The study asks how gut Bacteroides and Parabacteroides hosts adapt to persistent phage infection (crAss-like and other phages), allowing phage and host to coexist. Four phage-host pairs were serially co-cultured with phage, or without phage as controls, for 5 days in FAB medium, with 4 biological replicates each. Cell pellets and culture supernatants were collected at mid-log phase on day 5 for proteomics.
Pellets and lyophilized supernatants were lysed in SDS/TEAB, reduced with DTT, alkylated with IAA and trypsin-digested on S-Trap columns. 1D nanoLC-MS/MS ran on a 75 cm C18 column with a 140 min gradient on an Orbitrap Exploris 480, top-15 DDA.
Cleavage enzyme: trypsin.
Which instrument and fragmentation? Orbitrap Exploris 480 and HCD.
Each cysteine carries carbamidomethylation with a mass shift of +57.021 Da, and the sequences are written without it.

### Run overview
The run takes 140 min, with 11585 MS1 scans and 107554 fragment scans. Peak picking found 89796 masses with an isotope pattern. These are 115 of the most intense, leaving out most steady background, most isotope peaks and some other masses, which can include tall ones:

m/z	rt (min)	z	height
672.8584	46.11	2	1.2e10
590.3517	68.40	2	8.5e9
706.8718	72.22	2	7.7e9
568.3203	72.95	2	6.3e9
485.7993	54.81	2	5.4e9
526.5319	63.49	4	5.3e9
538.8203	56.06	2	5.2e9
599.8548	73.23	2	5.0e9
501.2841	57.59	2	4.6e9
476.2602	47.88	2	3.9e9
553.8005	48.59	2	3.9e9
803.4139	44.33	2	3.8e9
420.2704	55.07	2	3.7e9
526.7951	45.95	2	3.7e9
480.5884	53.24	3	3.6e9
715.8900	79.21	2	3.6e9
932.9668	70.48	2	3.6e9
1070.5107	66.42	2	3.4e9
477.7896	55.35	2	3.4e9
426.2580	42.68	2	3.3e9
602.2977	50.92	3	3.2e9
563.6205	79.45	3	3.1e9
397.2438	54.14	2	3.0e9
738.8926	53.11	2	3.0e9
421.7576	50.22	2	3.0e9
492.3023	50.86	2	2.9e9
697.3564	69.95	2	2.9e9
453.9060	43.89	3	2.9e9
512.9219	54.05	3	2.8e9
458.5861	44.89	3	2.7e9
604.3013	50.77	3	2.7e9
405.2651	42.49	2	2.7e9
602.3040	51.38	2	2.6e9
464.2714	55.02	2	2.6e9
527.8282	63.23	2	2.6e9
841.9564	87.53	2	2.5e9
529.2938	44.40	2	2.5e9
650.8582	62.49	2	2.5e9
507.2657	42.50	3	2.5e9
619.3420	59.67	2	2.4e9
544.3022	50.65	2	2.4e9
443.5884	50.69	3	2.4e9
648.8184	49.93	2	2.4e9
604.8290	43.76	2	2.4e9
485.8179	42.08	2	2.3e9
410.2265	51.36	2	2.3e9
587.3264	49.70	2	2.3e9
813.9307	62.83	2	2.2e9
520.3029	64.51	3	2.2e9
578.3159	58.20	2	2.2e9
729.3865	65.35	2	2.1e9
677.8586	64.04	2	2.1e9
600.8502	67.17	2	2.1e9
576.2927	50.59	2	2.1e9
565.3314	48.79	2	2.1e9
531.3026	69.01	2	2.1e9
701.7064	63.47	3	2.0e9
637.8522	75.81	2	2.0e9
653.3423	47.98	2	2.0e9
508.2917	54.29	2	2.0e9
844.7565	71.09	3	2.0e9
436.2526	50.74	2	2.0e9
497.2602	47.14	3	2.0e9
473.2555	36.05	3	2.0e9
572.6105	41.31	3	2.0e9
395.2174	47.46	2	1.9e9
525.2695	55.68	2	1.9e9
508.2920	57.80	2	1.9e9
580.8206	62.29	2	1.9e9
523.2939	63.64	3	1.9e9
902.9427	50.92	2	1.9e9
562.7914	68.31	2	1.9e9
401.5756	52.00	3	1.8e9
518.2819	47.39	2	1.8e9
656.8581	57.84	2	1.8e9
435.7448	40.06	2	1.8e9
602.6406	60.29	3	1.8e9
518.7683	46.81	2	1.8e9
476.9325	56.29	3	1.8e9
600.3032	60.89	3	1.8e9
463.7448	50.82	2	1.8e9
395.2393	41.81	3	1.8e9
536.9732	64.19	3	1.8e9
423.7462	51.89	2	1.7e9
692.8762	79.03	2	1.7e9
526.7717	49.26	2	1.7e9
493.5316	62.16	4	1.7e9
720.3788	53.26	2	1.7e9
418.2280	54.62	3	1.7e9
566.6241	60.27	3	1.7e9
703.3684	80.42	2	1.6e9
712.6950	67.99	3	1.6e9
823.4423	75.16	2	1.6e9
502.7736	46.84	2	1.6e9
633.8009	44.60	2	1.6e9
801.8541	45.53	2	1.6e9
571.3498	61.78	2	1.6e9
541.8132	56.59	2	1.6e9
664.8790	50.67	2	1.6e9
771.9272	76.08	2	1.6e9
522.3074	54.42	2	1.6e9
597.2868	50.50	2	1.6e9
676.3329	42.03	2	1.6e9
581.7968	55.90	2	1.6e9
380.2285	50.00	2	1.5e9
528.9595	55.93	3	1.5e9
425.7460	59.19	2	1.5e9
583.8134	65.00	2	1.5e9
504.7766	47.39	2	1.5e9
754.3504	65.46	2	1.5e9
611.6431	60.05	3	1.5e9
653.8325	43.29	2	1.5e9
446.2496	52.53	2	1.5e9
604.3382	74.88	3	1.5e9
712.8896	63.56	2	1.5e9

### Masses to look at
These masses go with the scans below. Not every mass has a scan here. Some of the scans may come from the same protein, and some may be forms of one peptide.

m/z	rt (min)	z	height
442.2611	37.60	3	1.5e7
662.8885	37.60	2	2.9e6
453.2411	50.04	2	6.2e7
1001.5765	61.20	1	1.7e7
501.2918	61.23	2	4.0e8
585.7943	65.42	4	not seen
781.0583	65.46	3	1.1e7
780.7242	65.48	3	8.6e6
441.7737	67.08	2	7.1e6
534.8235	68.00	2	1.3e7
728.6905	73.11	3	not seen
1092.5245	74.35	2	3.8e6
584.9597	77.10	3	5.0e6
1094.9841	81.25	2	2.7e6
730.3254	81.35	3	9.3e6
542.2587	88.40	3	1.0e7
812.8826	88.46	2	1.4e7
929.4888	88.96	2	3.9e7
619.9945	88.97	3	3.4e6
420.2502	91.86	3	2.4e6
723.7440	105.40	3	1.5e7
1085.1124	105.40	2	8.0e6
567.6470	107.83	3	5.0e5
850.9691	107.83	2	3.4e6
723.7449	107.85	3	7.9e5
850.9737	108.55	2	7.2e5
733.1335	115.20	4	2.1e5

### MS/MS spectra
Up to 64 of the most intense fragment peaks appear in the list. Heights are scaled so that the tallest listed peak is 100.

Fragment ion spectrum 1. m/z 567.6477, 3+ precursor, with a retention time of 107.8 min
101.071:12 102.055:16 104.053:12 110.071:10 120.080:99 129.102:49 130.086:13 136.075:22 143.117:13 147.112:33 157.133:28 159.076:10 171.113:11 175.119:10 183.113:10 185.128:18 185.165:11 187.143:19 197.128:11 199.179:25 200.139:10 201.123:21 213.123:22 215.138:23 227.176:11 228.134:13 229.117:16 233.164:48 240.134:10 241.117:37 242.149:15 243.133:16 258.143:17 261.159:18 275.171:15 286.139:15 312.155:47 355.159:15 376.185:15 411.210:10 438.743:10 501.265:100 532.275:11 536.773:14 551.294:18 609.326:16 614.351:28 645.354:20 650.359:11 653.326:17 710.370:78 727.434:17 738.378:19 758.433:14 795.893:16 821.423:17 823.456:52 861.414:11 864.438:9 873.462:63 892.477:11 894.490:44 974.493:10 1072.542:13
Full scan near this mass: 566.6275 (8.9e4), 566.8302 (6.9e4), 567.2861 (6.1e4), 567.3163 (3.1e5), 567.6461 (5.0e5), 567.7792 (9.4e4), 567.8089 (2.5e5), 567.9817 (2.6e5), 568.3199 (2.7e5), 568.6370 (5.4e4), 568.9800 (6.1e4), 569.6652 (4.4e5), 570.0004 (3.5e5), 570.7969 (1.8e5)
Peptide candidates:
  GGLSFNLGDIIIPEQK - 90%
Peak annotations:
- 101.071: Q immonium
- 102.055: E immonium
- 120.080: F immonium
- 129.102: y(1)-H2O
- 130.086: y(1)-NH3
- 147.112: y(1)
- 200.139: a(3)
- 228.134: b(3)
- 258.143: y(2)-NH3
- 275.171: y(2)
- 286.139: LGD internal
- 355.159: PEQ internal
- 501.265: y(4)
- 614.351: y(5)
- 727.434: y(6)
- 861.414: b(9)
- 974.493: b(10)

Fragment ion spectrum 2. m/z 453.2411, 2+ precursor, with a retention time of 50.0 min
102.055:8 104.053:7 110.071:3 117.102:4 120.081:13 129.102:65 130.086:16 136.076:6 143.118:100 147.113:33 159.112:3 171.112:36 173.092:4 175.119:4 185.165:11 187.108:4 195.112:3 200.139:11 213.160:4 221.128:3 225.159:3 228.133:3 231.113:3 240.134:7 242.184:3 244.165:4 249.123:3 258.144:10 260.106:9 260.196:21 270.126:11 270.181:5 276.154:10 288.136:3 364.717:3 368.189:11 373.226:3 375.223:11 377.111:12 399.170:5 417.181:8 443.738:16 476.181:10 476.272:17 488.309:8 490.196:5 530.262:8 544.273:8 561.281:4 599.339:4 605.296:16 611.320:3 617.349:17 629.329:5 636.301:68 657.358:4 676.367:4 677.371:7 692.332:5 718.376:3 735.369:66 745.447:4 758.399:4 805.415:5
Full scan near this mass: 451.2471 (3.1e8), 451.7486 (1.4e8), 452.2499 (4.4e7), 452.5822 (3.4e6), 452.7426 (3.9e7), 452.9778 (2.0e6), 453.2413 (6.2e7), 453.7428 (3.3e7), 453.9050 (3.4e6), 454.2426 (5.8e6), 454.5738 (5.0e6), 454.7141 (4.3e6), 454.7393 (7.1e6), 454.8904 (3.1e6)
Peptide candidates:
  GLVCTDLK - 99%
Peak annotations:
- 129.102: y(1)-H2O
- 130.086: y(1)-NH3
- 143.118: a(2)
- 147.113: y(1)
- 171.112: b(2)
- 185.165: LV-CO internal
- 213.160: LV internal
- 242.184: a(3)
- 260.106: VC internal
- 260.196: y(2)
- 270.181: b(3)
- 368.189: y(6)²⁺
- 375.223: y(3)
- 377.111: CTD internal
- 476.181: VCTD internal
- 476.272: y(4)
- 490.196: CTDL internal
- 636.301: y(5)
- 735.369: y(6)

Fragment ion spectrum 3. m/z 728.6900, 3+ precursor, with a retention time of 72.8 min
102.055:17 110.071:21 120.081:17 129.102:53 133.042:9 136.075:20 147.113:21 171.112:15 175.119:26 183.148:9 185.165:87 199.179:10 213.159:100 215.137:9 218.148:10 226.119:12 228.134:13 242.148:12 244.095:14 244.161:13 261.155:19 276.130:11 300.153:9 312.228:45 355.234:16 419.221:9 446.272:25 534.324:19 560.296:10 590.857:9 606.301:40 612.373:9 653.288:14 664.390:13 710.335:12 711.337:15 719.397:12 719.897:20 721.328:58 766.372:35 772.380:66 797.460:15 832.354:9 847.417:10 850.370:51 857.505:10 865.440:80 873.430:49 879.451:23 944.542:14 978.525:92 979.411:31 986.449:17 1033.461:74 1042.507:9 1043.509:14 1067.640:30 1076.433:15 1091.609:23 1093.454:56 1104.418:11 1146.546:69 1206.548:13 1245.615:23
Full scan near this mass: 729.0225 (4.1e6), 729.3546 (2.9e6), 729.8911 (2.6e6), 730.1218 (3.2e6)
Peptide candidates:
  LVDVSHDVIINEEDCGTLR - 99%
Peak annotations:
- 102.055: E immonium
- 110.071: H immonium
- 133.042: C(cam) immonium
- 175.119: y(1)
- 185.165: a(2)
- 213.159: b(2)
- 215.137: TL internal
- 228.134: IN internal
- 446.272: y(4)
- 606.301: y(5)
- 721.328: y(6)
- 766.372: b(7)
- 832.354: y(7)-H2O
- 850.370: y(7)
- 865.440: b(8)
- 978.525: b(9)
- 979.411: y(8)
- 986.449: y(17)²⁺
- 1076.433: y(9)-NH3
- 1091.609: b(10)
- 1093.454: y(9)
- 1206.548: y(10)
Likely co-fragmented peptide: VLVLCTPDAEAAAK (2+, m/z 729.39): y(1) 147.113, y(2) 218.148, b(3) 312.228, y(8) 772.380, y(9) 873.430, y(10) 1033.461, y(11) 1146.546, y(12) 1245.615

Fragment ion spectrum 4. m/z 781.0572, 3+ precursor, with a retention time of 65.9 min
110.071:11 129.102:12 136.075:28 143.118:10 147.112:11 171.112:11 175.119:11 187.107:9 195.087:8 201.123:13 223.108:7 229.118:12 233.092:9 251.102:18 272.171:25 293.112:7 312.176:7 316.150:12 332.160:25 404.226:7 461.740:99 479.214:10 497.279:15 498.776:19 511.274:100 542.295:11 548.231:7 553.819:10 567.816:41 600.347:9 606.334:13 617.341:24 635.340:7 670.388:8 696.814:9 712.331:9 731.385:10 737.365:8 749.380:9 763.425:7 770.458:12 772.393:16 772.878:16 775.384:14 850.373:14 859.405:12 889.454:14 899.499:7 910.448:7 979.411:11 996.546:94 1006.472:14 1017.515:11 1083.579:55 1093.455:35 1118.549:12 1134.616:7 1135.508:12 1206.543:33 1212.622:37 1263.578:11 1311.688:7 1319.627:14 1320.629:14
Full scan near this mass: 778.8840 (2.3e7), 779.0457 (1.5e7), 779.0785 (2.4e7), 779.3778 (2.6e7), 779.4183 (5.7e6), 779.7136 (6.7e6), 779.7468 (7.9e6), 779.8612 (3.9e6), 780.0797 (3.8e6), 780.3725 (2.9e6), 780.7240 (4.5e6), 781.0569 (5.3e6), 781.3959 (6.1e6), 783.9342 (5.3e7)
Peptide candidates:
  RLVDVSHDVIINEEDCGTLR as its M+1 isotope - 90%
Peak annotations:
- 110.071: H immonium
- 175.119: y(1)
- 404.226: b(7)²⁺
- 461.740: b(8)²⁺
- 511.274: b(9)²⁺
- 567.816: b(10)²⁺
- 670.388: b(6)
- 850.373: y(7)
- 979.411: y(8)
- 1093.455: y(9)
- 1134.616: b(10)
- 1206.543: y(10)
- 1319.627: y(11)
- 1320.629: y(11) isotope

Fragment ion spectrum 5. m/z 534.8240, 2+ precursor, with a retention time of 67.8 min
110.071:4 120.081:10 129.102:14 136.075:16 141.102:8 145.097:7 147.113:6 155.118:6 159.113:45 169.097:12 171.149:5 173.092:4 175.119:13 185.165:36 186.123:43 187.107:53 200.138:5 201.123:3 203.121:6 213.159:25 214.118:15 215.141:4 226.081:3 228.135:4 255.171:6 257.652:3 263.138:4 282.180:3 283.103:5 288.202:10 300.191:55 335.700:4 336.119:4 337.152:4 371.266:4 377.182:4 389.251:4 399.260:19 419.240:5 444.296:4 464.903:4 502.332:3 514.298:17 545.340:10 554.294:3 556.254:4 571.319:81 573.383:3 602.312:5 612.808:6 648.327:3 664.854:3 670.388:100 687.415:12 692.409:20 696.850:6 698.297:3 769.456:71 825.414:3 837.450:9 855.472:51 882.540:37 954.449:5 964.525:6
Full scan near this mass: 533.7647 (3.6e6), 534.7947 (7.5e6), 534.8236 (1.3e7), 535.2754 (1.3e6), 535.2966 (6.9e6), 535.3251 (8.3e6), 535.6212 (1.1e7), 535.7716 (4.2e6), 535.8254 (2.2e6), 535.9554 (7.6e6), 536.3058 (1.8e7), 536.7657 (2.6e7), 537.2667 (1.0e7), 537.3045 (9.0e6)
Peptide candidates:
  SVIVVGPELR - 99%
Peak annotations:
- 159.113: a(2)
- 169.097: b(2)-H2O
- 175.119: y(1)
- 185.165: VI-CO internal
- 187.107: b(2)
- 213.159: VI internal
- 282.180: b(3)-H2O
- 288.202: y(2)
- 300.191: b(3)
- 335.700: y(6)²⁺
- 371.266: a(4)
- 399.260: b(4)
- 514.298: y(4)
- 554.294: y(5)-NH3
- 571.319: y(5)
- 670.388: y(6)
- 769.456: y(7)
- 882.540: y(8)

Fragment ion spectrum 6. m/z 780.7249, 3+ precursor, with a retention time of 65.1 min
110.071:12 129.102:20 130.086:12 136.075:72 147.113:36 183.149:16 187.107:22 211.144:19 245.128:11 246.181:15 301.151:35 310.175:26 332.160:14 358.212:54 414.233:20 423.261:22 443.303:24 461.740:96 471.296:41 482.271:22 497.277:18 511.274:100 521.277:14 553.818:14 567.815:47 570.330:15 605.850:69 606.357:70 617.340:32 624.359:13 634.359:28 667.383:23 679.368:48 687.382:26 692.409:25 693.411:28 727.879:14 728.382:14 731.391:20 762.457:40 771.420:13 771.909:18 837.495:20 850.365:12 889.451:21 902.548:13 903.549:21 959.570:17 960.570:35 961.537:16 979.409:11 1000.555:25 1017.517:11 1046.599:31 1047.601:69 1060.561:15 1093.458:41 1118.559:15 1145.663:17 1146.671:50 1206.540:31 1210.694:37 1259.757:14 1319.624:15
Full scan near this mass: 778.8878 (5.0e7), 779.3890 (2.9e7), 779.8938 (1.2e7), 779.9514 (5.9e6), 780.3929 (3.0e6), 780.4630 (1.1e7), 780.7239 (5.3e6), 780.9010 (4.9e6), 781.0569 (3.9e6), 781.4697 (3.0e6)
Relative to scan 3, the neutral mass is about 156.10 Da heavier. Recurring here: scan 3's y(7), y(8), y(9) and y(10).
Peptide candidates:
  RLVDVSHDVIINEEDCGTLR - 90%
Peak annotations:
- 110.071: H immonium
- 461.740: b(8)²⁺
- 511.274: b(9)²⁺
- 567.815: b(10)²⁺
- 624.359: b(11)²⁺
- 850.365: y(7)
- 979.409: y(8)
- 1093.458: y(9)
- 1206.540: y(10)
- 1319.624: y(11)
Likely co-fragmented peptide: ATGAIVSGPIPLPTHK (2+, m/z 779.94): y(1) 147.113, b(4) 301.151, b(5) 414.233, y(4) 482.271, y(6) 692.409, y(8) 902.548, y(9) 959.570, y(10) 1046.599, y(11) 1145.663

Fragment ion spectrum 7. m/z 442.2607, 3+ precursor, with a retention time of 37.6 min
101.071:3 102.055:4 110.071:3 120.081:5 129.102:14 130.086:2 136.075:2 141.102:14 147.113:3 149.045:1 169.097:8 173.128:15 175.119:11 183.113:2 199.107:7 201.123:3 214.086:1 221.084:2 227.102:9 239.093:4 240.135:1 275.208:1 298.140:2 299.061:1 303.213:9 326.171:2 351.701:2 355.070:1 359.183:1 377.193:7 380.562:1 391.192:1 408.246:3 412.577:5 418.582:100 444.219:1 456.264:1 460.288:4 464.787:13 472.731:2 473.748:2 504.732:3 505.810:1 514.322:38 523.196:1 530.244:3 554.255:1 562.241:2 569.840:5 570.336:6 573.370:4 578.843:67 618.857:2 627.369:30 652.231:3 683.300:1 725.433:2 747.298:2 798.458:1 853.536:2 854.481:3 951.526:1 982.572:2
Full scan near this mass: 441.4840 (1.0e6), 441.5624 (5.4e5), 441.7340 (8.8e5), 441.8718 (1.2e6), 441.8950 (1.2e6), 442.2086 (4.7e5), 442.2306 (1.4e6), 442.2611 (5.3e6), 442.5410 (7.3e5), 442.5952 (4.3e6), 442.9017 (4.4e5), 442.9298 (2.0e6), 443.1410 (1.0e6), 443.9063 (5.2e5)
Peptide candidates:
  APEVILRNEKR - 99%
Peak annotations:
- 102.055: E immonium
- 141.102: a(2)
- 169.097: b(2)
- 175.119: y(1)
- 199.107: PE-CO internal
- 227.102: PE internal
- 298.140: b(3)
- 303.213: y(2)
- 326.171: PEV internal
- 351.701: y(5)²⁺
- 408.246: y(6)²⁺
- 418.582: y(10)³⁺
- 464.787: y(7)²⁺
- 505.810: y(8)-NH3²⁺
- 514.322: y(8)²⁺
- 569.840: y(9)-H2O²⁺
- 570.336: y(9)-H2O²⁺ isotope
- 578.843: y(9)²⁺
- 618.857: y(10)-NH3²⁺
- 627.369: y(10)²⁺
- 798.458: y(6)-NH3

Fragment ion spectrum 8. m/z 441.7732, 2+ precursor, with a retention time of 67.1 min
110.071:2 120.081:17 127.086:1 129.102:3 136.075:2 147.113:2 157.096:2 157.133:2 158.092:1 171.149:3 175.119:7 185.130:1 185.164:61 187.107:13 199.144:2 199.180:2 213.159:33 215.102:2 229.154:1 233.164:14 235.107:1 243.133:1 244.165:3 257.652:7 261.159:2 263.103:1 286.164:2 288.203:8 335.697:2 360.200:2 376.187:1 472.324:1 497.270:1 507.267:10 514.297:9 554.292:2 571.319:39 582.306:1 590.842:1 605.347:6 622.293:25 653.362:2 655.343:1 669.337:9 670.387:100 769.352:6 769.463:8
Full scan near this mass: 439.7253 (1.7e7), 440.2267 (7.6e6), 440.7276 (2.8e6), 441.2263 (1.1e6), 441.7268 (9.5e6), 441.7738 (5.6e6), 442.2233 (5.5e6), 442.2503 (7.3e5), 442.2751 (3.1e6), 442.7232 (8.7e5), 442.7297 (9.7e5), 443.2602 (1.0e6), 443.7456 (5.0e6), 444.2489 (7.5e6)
Relative to scan 5, the neutral mass is about 186.10 Da lighter. The peaks in common include scan 5's y(1), y(2), y(4), y(5), y(6), y(6)²⁺ and y(7). Moved by the same mass: that scan's b(4) to 213.159 (b(2) here).
Peptide candidates:
  IVVGPELR - 99%
Peak annotations:
- 129.102: VG-CO internal
- 157.096: VG internal
- 158.092: y(1)-NH3
- 171.149: VV-CO internal
- 175.119: y(1)
- 185.164: a(2)
- 199.144: VV internal
- 213.159: b(2)
- 243.133: EL internal
- 257.652: y(4)²⁺
- 286.164: y(5)²⁺
- 288.203: y(2)
- 335.697: y(6)²⁺
- 497.270: y(4)-NH3
- 514.297: y(4)
- 554.292: y(5)-NH3
- 571.319: y(5)
- 653.362: y(6)-NH3
- 670.387: y(6)
- 769.463: y(7)

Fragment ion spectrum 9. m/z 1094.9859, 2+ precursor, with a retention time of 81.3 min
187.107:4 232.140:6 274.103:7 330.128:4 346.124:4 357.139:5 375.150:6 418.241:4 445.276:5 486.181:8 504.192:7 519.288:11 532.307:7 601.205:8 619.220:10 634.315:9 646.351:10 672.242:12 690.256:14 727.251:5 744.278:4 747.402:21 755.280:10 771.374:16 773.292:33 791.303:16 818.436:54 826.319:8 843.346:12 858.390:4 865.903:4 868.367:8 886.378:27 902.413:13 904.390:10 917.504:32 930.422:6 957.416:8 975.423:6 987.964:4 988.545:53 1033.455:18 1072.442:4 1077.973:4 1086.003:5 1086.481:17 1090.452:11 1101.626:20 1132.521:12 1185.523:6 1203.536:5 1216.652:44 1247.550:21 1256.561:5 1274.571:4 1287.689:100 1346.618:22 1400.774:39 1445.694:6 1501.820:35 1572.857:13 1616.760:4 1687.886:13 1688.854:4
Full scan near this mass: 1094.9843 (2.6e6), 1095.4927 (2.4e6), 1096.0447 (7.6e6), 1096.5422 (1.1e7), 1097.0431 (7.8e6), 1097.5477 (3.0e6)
Peptide candidates:
  DVDENGNVVDVMMHDTSVGR - 99%
Peak annotations:
- 187.107: a(2)
- 232.140: y(2)
- 330.128: b(3)
- 418.241: y(4)
- 519.288: y(5)
- 634.315: y(6)
- 727.251: b(7)-NH3
- 744.278: b(7)
- 771.374: y(7)
- 826.319: b(8)-NH3
- 843.346: b(8)
- 865.903: y(16)²⁺
- 902.413: y(8)
- 930.422: y(17)²⁺
- 1033.455: y(9)
- 1132.521: y(10)
- 1247.550: y(11)
- 1346.618: y(12)
- 1445.694: y(13)
- 1616.760: y(15)

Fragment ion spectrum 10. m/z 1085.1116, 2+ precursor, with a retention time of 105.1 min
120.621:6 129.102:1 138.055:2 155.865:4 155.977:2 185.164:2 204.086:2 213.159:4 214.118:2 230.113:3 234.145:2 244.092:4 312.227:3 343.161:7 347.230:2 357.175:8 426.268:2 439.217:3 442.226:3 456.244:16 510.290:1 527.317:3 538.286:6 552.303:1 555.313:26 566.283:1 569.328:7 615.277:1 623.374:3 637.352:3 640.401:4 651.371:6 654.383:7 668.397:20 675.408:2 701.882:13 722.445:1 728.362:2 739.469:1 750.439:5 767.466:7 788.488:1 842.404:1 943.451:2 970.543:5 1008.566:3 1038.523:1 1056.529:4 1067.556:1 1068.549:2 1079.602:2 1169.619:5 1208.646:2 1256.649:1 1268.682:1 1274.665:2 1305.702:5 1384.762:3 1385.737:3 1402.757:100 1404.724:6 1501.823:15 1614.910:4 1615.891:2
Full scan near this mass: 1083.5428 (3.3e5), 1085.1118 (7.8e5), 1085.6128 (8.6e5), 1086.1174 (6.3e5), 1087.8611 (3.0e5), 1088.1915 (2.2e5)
Peptide candidates:
  VIVNEIVPPEAGYINTIISK - 99%
Peak annotations:
- 129.102: y(1)-H2O
- 185.164: a(2)
- 213.159: b(2)
- 214.118: VN internal
- 234.145: y(2)
- 244.092: NE internal
- 312.227: b(3)
- 343.161: VNE internal
- 347.230: y(3)
- 357.175: NEI internal
- 426.268: b(4)
- 456.244: IVNE internal
- 527.317: a(5)
- 538.286: b(5)-NH3
- 555.313: b(5)
- 615.277: PPEAGY internal
- 640.401: a(6)
- 651.371: b(6)-NH3
- 668.397: b(6)
- 675.408: y(6)
- 701.882: y(13)²⁺
- 739.469: a(7)
- 750.439: b(7)-NH3
- 767.466: b(7)
- 788.488: y(7)
- 1008.566: y(9)
- 1079.602: y(10)
- 1208.646: y(11)
- 1305.702: y(12)
- 1385.737: y(13)-NH3
- 1402.757: y(13)
- 1501.823: y(14)
- 1614.910: y(15)

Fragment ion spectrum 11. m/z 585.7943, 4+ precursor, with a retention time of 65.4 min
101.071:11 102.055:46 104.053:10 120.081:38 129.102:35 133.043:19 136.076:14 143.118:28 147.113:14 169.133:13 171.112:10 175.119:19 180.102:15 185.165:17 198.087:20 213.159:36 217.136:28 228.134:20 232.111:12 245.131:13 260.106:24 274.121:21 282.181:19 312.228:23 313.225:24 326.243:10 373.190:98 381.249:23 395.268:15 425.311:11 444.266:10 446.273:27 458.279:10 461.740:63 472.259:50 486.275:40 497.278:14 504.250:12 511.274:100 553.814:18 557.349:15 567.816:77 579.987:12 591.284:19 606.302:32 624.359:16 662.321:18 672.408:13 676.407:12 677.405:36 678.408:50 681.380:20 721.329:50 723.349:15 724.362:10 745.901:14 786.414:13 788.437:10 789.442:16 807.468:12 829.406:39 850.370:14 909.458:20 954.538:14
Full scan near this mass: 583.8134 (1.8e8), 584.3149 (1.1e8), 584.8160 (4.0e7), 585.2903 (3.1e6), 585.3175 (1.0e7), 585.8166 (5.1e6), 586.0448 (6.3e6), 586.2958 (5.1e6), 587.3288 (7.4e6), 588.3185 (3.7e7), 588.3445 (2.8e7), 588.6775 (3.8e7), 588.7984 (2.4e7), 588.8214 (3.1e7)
The same neutral mass as scan 6, at another charge and at about the same time. The peaks in common include that scan's b(8)²⁺, b(9)²⁺, b(10)²⁺, b(11)²⁺ and y(7).
Peptide candidates:
  RLVDVSHDVIINEEDCGTLR - 99%
Peak annotations:
- 102.055: E immonium
- 133.043: C(cam) immonium
- 175.119: y(1)
- 326.243: VII internal
- 446.273: y(4)
- 461.740: b(8)²⁺
- 511.274: b(9)²⁺
- 567.816: b(10)²⁺
- 606.302: y(5)
- 624.359: b(11)²⁺
- 681.380: b(12)²⁺
- 721.329: y(6)
- 745.901: b(13)²⁺
- 789.442: b(7)-H2O
- 850.370: y(7)

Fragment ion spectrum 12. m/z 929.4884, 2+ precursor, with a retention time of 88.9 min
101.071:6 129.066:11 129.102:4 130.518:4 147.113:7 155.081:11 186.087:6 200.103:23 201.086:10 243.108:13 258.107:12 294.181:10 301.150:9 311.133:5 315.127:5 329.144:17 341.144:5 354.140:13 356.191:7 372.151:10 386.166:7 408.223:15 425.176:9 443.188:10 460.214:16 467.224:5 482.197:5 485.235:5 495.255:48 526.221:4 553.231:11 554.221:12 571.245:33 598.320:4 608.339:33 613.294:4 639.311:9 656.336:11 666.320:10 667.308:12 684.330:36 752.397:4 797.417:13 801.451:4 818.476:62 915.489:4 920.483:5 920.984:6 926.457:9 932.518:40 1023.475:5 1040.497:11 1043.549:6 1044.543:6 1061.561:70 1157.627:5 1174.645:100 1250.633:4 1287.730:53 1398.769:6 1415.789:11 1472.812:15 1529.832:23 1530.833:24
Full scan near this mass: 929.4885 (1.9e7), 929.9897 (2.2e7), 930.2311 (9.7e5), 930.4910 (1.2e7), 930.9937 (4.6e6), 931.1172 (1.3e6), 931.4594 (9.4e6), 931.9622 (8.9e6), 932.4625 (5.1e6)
Peptide candidates:
  AGAEGGQIIENPILSNFK - 99%
Peak annotations:
- 101.071: a(2)
- 129.066: b(2)
- 129.102: y(1)-H2O
- 147.113: y(1)
- 186.087: GQ internal
- 200.103: b(3)
- 201.086: AE internal
- 243.108: GGQ internal
- 258.107: GAE internal
- 294.181: y(2)
- 301.150: a(4)
- 311.133: b(4)-H2O
- 315.127: GAEG internal
- 329.144: b(4)
- 341.144: ENP internal
- 356.191: GGQI internal
- 372.151: EGGQ internal
- 386.166: b(5)
- 408.223: y(3)
- 425.176: b(6)-H2O
- 443.188: b(6)
- 495.255: y(4)
- 553.231: b(7)-H2O
- 554.221: b(7)-NH3
- 571.245: b(7)
- 608.339: y(5)
- 656.336: a(8)
- 666.320: b(8)-H2O
- 667.308: b(8)-NH3
- 684.330: b(8)
- 797.417: b(9)
- 801.451: y(7)-NH3
- 818.476: y(7)
- 915.489: y(8)-NH3
- 920.483: p-H2O²⁺
- 920.984: p-H2O²⁺ isotope
- 926.457: b(10)
- 932.518: y(8)
- 1023.475: b(11)-NH3
- 1040.497: b(11)
- 1043.549: y(9)-H2O
- 1044.543: y(9)-NH3
- 1061.561: y(9)
- 1157.627: y(10)-NH3
- 1174.645: y(10)
- 1250.633: b(13)
- 1287.730: y(11)
- 1398.769: y(12)-NH3
- 1415.789: y(12)
- 1472.812: y(13)
- 1529.832: y(14)
- 1530.833: y(14) isotope

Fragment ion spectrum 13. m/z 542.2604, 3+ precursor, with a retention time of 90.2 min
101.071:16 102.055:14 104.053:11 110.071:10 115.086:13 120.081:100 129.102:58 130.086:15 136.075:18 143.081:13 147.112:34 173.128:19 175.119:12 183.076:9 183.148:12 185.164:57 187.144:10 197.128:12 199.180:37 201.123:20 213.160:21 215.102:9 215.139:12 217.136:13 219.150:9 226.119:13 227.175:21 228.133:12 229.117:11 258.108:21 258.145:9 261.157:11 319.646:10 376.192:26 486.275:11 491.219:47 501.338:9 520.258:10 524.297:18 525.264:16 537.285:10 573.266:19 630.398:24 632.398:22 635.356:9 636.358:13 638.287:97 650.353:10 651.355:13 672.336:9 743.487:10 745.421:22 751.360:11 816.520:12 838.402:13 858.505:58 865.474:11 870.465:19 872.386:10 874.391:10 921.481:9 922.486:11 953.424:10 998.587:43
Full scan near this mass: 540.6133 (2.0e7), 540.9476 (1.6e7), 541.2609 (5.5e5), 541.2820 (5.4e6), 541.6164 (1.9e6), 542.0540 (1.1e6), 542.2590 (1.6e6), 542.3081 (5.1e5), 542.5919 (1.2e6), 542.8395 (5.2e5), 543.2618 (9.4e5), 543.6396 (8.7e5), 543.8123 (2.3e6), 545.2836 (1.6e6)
Peptide candidates:
  MLQEAVDSLFDNSR - 99%
Peak annotations:
- 101.071: Q immonium
- 102.055: E immonium
- 104.053: M immonium
- 120.081: F immonium
- 175.119: y(1)
- 217.136: a(2)
- 319.646: y(5)²⁺
- 376.192: y(3)
- 491.219: y(4)
- 573.266: b(5)
- 638.287: y(5)
- 672.336: b(6)
- 751.360: y(6)
- 838.402: y(7)
- 874.391: b(8)
- 953.424: y(8)

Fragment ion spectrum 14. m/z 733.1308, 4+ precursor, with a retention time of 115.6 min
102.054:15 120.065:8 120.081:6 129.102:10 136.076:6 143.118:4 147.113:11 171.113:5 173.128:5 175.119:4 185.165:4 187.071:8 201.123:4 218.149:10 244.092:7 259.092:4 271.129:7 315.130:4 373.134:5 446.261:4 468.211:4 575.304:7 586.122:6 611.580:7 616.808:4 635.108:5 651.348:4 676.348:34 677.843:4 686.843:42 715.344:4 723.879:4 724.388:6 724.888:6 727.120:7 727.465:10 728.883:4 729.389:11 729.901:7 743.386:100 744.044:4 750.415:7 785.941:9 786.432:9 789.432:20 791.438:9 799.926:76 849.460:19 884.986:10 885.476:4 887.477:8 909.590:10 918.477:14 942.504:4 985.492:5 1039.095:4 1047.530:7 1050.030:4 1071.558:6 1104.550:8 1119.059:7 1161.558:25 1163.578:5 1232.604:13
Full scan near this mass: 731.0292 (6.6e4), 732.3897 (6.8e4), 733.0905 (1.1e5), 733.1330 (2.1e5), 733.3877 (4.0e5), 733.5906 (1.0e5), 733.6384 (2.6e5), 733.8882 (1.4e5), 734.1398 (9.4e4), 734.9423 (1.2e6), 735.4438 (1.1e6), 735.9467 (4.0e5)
Peptide candidates:
  VSVHDIVHPTTGELLVAGGEEITEEVAK - 99%
Peak annotations:
- 102.054: E immonium
- 129.102: y(1)-H2O
- 143.118: VA-CO internal
- 147.113: y(1)
- 171.113: VA internal
- 187.071: GE internal
- 201.123: y(2)-NH3
- 218.149: y(2)
- 244.092: GGE internal
- 259.092: EE internal
- 315.130: AGGE internal
- 373.134: GGEE internal
- 446.261: y(4)
- 575.304: y(5)
- 616.808: y(12)²⁺
- 651.348: b(6)
- 676.348: y(6)
- 677.843: b(13)-H2O²⁺
- 686.843: b(13)²⁺
- 728.883: p-NH3⁴⁺
- 743.386: b(14)²⁺
- 750.415: b(7)
- 789.432: y(7)
- 799.926: b(15)²⁺
- 849.460: b(16)²⁺
- 884.986: b(17)²⁺
- 887.477: b(8)
- 918.477: y(8)
- 1047.530: y(9)
- 1104.550: y(10)
- 1161.558: y(11)
- 1232.604: y(12)

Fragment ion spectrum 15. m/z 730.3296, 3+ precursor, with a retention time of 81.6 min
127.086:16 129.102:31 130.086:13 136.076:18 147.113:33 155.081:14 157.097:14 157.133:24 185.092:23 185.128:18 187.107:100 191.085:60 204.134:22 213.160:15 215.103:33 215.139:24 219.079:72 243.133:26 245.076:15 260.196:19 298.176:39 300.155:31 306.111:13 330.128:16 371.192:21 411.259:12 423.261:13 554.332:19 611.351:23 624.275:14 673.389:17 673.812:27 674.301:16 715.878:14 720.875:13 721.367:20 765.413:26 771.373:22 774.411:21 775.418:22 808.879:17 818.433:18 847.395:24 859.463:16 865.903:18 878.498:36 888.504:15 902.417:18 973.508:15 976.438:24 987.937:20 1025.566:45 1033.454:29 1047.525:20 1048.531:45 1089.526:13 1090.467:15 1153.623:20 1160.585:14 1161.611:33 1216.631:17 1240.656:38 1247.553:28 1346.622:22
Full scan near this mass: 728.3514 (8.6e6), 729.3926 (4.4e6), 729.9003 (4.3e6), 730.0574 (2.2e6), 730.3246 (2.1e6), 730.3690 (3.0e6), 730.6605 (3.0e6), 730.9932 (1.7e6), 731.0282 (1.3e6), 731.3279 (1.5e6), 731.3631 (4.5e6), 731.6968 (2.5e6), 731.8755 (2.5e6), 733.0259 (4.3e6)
The same neutral mass as scan 9, in a different charge state and at about the same time. The peaks in common include scan 9's b(3), y(7), y(8), y(9), y(11), y(12) and y(16)²⁺.
Peptide candidates:
  DVDENGNVVDVMMHDTSVGR - 90%
Peak annotations:
- 187.107: a(2)
- 215.103: b(2)
- 330.128: b(3)
- 624.275: y(11)²⁺
- 673.812: y(12)²⁺
- 771.373: y(7)
- 808.879: y(15)²⁺
- 865.903: y(16)²⁺
- 902.417: y(8)
- 987.937: y(18)²⁺
- 1033.454: y(9)
- 1247.553: y(11)
- 1346.622: y(12)
Likely co-fragmented peptide: M[+15.9949]ASQFLNDLYLK (2+, m/z 729.87): y(1) 147.113, b(2) 219.079, y(2) 260.196, b(3) 306.111, y(3) 423.261, y(6) 765.413, y(7) 878.498, y(8) 1025.566, y(9) 1153.623, y(10) 1240.656

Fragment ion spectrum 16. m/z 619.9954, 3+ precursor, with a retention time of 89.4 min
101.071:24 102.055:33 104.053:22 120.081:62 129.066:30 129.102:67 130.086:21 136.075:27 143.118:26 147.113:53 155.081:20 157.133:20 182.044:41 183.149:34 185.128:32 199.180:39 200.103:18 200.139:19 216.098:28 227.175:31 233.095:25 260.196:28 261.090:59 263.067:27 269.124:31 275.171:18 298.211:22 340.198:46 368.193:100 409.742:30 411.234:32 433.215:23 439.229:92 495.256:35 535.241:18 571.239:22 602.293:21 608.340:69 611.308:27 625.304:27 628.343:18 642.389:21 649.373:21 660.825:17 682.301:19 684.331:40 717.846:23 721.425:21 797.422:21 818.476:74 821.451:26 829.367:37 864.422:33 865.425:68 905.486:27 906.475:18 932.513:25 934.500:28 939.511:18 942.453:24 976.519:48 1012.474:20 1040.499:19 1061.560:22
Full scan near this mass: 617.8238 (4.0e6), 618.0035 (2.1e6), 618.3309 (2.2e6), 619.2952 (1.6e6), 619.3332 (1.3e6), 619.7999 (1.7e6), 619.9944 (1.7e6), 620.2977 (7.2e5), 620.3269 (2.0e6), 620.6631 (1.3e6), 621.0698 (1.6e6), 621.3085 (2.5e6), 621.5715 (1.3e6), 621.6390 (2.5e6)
Same neutral mass as scan 12, in a different charge state and at about the same time. Recurring here: that scan's b(9), b(11), y(1), y(4), y(5), y(7), y(8) and y(9).
Peptide candidates:
  AGAEGGQIIENPILSNFK - 99%
Peak annotations:
- 101.071: a(2)
- 102.055: E immonium
- 120.081: F immonium
- 129.066: b(2)
- 129.102: y(1)-H2O
- 130.086: y(1)-NH3
- 147.113: y(1)
- 200.103: b(3)
- 409.742: y(7)²⁺
- 495.256: y(4)
- 608.340: y(5)
- 684.331: b(8)
- 721.425: y(6)
- 797.422: b(9)
- 818.476: y(7)
- 932.513: y(8)
- 1040.499: b(11)
- 1061.560: y(9)

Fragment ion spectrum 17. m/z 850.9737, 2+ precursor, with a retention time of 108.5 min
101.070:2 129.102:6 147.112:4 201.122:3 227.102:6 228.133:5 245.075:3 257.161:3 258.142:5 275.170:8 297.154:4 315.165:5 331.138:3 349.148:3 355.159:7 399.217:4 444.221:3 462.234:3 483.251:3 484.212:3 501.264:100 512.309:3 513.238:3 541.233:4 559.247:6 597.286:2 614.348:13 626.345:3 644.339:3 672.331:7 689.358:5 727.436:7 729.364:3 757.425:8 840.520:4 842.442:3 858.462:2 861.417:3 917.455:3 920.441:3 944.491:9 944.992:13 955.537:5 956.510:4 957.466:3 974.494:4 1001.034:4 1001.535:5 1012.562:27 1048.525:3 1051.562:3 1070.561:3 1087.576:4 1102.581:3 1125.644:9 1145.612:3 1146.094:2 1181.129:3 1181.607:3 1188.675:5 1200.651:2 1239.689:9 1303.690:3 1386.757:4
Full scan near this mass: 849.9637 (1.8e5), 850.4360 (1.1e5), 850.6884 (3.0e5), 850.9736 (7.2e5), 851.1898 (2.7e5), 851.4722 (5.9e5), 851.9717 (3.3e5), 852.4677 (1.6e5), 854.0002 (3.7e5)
Same neutral mass as scan 1, at another charge. Recurring here: scan 1's b(3), b(9), b(10), y(1), y(2), y(4), y(5) and y(6).
Peptide candidates:
  GGLSFNLGDIIIPEQK - 90%
Peak annotations:
- 101.070: Q immonium
- 129.102: y(1)-H2O
- 147.112: y(1)
- 201.122: LS internal
- 227.102: PE internal
- 228.133: b(3)
- 257.161: y(2)-H2O
- 258.142: y(2)-NH3
- 275.170: y(2)
- 297.154: b(4)-H2O
- 315.165: b(4)
- 331.138: SFN-H2O internal
- 349.148: SFN internal
- 355.159: PEQ internal
- 444.221: b(5)-H2O
- 462.234: b(5)
- 483.251: y(4)-H2O
- 501.264: y(4)
- 559.247: b(6)-NH3
- 614.348: y(5)
- 672.331: b(7)-NH3
- 689.358: b(7)
- 727.436: y(6)
- 840.520: y(7)
- 842.442: p-NH3²⁺
- 861.417: b(9)
- 955.537: y(8)
- 957.466: b(10)-NH3
- 974.494: b(10)
- 1012.562: y(9)
- 1070.561: b(11)-NH3
- 1087.576: b(11)
- 1125.644: y(10)
- 1200.651: b(12)
- 1239.689: y(11)
- 1386.757: y(12)

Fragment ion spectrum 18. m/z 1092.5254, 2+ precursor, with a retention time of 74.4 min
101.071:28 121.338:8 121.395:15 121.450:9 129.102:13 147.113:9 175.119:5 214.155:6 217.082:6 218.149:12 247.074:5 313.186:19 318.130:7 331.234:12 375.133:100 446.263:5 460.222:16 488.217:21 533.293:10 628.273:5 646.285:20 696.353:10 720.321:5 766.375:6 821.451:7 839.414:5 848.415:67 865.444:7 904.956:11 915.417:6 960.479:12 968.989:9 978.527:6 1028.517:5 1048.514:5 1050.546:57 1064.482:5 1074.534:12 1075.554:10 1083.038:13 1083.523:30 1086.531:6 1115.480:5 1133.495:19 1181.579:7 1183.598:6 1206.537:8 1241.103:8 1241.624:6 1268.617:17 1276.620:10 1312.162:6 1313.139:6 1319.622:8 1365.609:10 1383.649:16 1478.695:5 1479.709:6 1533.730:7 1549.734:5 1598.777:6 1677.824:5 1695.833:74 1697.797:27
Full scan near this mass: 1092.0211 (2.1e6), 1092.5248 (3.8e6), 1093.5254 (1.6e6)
Peptide candidates:
  MDQIPSKDSMPGSLYSDLAK as its M+1 isotope - 90%
Peak annotations:
- 101.071: Q immonium
- 129.102: y(1)-H2O
- 147.113: y(1)
- 218.149: y(2)
- 247.074: b(2)
- 313.186: PSK internal
- 331.234: y(3)
- 375.133: b(3)
- 446.263: y(4)
- 460.222: a(4)
- 488.217: b(4)
- 533.293: y(5)
- 646.285: PSKDSM internal
- 696.353: y(6)
- 839.414: y(16)-H2O²⁺
- 848.415: y(16)²⁺
- 904.956: y(17)²⁺
- 915.417: b(8)
- 960.479: y(18)-NH3²⁺
- 968.989: y(18)²⁺
- 1050.546: y(10)
- 1115.480: b(10)-H2O
- 1133.495: b(10)
- 1181.579: y(11)
- 1268.617: y(12)
- 1383.649: y(13)
- 1598.777: y(15)
- 1677.824: y(16)-H2O
- 1695.833: y(16)

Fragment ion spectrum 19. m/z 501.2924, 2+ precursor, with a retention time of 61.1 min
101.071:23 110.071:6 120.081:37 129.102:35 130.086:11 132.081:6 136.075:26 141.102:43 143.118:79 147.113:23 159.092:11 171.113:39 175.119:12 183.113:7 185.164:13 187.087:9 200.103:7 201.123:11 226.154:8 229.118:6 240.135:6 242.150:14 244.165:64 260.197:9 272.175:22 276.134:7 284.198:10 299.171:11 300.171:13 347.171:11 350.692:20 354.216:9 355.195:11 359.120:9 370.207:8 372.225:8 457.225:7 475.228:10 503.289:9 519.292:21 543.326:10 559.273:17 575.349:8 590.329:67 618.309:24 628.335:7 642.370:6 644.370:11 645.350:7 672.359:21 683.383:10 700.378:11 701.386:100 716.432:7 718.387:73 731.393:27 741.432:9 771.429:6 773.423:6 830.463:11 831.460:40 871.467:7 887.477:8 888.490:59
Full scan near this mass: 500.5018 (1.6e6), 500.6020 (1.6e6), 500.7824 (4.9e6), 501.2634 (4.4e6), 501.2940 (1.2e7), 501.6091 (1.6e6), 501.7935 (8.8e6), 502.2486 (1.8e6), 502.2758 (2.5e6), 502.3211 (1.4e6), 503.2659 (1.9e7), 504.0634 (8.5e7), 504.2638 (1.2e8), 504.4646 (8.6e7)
Peptide candidates:
  LGIQAFQPK - 99%
Peak annotations:
- 101.071: Q immonium
- 120.081: F immonium
- 129.102: y(1)-H2O
- 130.086: y(1)-NH3
- 143.118: a(2)
- 147.113: y(1)
- 171.113: b(2)
- 200.103: QA internal
- 226.154: y(2)-H2O
- 242.150: IQ internal
- 244.165: y(2)
- 276.134: FQ internal
- 284.198: b(3)
- 299.171: GIQ internal
- 347.171: QAF internal
- 354.216: y(3)-H2O
- 355.195: y(3)-NH3
- 370.207: GIQA internal
- 372.225: y(3)
- 475.228: QAFQ internal
- 519.292: y(4)
- 590.329: y(5)
- 718.387: y(6)
- 871.467: y(8)-NH3
- 888.490: y(8)

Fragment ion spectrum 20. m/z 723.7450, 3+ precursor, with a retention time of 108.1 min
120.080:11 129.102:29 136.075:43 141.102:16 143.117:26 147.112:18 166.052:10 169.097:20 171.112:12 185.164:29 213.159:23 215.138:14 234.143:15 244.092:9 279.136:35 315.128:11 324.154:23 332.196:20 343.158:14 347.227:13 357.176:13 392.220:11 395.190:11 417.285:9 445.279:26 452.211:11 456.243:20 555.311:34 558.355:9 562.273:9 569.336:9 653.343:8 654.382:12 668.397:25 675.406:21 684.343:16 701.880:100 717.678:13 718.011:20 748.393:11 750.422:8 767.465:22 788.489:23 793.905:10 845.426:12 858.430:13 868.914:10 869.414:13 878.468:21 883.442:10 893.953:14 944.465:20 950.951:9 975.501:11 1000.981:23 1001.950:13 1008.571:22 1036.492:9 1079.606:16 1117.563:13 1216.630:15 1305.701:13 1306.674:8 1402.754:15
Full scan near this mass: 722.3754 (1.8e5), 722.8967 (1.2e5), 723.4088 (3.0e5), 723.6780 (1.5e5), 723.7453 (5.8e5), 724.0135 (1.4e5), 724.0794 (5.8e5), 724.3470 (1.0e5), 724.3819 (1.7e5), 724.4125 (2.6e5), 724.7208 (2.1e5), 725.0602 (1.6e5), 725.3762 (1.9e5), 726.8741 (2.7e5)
The same neutral mass as scan 10, in a different charge state, but 3 min later. The peaks in common include that scan's y(3), y(6), y(7), y(9), y(10), y(12), y(13) and y(13)²⁺.
Peptide candidates:
  VIVNEIVPPEAGYINTIISK - 99%
Peak annotations:
- 129.102: y(1)-H2O
- 136.075: Y immonium
- 147.112: y(1)
- 185.164: a(2)
- 213.159: b(2)
- 234.143: y(2)
- 324.154: PPE internal
- 343.158: VNE internal
- 347.227: y(3)
- 357.176: NEI internal
- 395.190: PPEA internal
- 452.211: PPEAG internal
- 456.243: IVNE internal
- 555.311: b(5)
- 668.397: b(6)
- 675.406: y(6)
- 701.880: y(13)²⁺
- 767.465: b(7)
- 788.489: y(7)
- 1008.571: y(9)
- 1079.606: y(10)
- 1305.701: y(12)
- 1402.754: y(13)

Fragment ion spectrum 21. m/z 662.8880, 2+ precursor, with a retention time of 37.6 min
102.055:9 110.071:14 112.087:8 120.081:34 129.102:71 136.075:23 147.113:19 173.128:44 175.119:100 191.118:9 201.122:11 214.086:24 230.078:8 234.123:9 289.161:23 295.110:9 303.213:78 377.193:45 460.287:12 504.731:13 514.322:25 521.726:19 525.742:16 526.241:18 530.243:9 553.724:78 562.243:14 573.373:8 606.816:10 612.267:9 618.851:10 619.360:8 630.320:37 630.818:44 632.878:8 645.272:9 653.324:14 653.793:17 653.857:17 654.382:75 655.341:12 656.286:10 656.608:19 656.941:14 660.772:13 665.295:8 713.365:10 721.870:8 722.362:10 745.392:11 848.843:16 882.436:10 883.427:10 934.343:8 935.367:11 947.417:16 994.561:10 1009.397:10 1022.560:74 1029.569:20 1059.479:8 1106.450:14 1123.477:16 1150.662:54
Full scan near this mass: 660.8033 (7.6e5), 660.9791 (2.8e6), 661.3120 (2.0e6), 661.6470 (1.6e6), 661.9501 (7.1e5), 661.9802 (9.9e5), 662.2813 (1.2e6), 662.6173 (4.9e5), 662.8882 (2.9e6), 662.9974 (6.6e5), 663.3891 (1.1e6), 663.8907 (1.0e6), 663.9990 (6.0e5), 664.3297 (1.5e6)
The same neutral mass as scan 7, at another charge and at about the same time. The peaks in common include that scan's y(1), y(2) and y(8)²⁺.
Peptide candidates:
  APEVILRNEKR - 90%
Peak annotations:
- 102.055: E immonium
- 112.087: R-NH3 immonium
- 175.119: y(1)
- 303.213: y(2)
- 514.322: y(8)²⁺
- 618.851: y(10)-NH3²⁺
- 994.561: a(9)
- 1022.560: b(9)
- 1150.662: b(10)

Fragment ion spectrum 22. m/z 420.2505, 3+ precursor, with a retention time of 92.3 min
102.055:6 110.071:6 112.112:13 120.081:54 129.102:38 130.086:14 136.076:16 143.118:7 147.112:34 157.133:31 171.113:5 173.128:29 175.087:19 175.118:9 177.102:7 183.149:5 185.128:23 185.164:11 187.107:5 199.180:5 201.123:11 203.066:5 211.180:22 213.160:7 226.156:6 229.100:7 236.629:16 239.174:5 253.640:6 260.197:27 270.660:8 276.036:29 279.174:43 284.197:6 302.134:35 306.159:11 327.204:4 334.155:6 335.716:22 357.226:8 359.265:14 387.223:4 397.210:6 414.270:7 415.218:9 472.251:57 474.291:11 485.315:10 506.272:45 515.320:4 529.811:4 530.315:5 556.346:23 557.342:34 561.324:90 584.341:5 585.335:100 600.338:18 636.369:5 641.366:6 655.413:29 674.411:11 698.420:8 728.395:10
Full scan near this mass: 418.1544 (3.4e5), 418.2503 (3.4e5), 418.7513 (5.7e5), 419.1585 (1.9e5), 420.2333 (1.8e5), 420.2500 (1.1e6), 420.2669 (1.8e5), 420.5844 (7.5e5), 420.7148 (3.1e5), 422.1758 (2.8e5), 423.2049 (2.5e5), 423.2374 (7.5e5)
Peptide candidates:
  SLRDIISDVIK - 99%
Peak annotations:
- 129.102: y(1)-H2O
- 130.086: y(1)-NH3
- 147.112: y(1)
- 173.128: a(2)
- 201.123: b(2)
- 236.629: b(4)²⁺
- 260.197: y(2)
- 302.134: SDV internal
- 357.226: b(3)
- 359.265: y(3)
- 415.218: ISDV internal
- 472.251: b(4)
- 474.291: y(4)
- 529.811: y(9)²⁺
- 530.315: y(9)²⁺ isotope
- 557.342: a(5)
- 561.324: y(5)
- 585.335: b(5)
- 674.411: y(6)
- 698.420: b(6)

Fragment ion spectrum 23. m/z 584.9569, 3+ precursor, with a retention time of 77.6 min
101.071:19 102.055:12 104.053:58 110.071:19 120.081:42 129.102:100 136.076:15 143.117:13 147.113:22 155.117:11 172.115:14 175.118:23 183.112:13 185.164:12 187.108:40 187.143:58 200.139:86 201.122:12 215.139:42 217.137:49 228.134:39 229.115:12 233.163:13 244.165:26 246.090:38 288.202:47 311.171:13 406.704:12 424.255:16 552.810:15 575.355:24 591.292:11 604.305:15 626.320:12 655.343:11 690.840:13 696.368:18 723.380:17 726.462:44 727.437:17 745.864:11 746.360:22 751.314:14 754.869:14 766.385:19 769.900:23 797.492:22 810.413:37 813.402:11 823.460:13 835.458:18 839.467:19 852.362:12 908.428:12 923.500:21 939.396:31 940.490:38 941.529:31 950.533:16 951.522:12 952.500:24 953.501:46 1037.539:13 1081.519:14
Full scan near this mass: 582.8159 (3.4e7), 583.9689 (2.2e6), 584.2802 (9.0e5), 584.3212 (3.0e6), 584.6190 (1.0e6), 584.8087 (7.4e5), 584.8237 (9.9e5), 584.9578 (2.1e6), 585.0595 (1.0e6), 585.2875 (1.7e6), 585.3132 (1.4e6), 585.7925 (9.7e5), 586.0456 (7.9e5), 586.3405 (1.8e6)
Peptide candidates:
  MLQEAVDSLFDNSRK - 90%
Peak annotations:
- 101.071: Q immonium
- 102.055: E immonium
- 104.053: M immonium
- 120.081: F immonium
- 129.102: y(1)-H2O
- 147.113: y(1)
- 217.137: a(2)
- 626.320: y(11)²⁺
- 690.840: y(12)²⁺
- 745.864: y(13)-H2O²⁺
- 746.360: y(13)-NH3²⁺
- 754.869: y(13)²⁺
- 766.385: y(6)
- 1081.519: y(9)
Likely co-fragmented peptide: MNISYNWLK (2+, m/z 584.80): b(2) 246.090, y(5) 723.380, y(6) 810.413, y(7) 923.500, y(8) 1037.539

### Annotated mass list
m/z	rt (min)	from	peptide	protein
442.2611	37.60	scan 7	APEVILRNEKR	rpoC
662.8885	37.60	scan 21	APEVILRNEKR	rpoC
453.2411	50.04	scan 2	GLVCTDLK	rpoC
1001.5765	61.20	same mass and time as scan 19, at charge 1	LGIQAFQPK	rpoC
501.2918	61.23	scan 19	LGIQAFQPK	rpoC
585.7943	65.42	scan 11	RLVDVSHDVIINEEDCGTLR	rpoC
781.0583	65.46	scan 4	RLVDVSHDVIINEEDCGTLR as its M+1 isotope	rpoC
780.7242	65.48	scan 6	RLVDVSHDVIINEEDCGTLR	rpoC
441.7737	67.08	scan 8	IVVGPELR	rpoC
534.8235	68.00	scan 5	SVIVVGPELR	rpoC
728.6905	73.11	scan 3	LVDVSHDVIINEEDCGTLR	rpoC
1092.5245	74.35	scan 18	MDQIPSKDSMPGSLYSDLAK as its M+1 isotope	ntpB
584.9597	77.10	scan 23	MLQEAVDSLFDNSRK	rpoC
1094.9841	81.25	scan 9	DVDENGNVVDVMMHDTSVGR	rpoC
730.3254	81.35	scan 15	DVDENGNVVDVMMHDTSVGR	rpoC
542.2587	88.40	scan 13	MLQEAVDSLFDNSR	rpoC
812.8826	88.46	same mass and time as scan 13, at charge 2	MLQEAVDSLFDNSR	rpoC
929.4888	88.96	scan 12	AGAEGGQIIENPILSNFK	rpoC
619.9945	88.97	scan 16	AGAEGGQIIENPILSNFK	rpoC
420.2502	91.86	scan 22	SLRDIISDVIK	rpoC
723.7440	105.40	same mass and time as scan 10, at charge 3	VIVNEIVPPEAGYINTIISK	rpoC
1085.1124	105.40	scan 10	VIVNEIVPPEAGYINTIISK	rpoC
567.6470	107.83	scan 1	GGLSFNLGDIIIPEQK	rpoC
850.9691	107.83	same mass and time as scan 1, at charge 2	GGLSFNLGDIIIPEQK	rpoC
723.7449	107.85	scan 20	VIVNEIVPPEAGYINTIISK	rpoC
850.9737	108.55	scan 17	GGLSFNLGDIIIPEQK	rpoC
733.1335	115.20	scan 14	VSVHDIVHPTTGELLVAGGEEITEEVAK	rpoC

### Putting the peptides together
- Scans 1, 2, 3, 4, 5, 6, 7, 8, 9, 10, 11, 12, 13, 14, 15, 16, 17, 19, 20, 21, 22 and 23: 15 peptides of DNA-directed RNA polymerase subunit beta' (rpoC, A0A412Y7M5, Bacteroides intestinalis). These scans cover residues 298-323, 364-373, 443-451, 565-604, 606-616, 641-656, 748-765, 800-827 and 844-871 of its 1430 residues.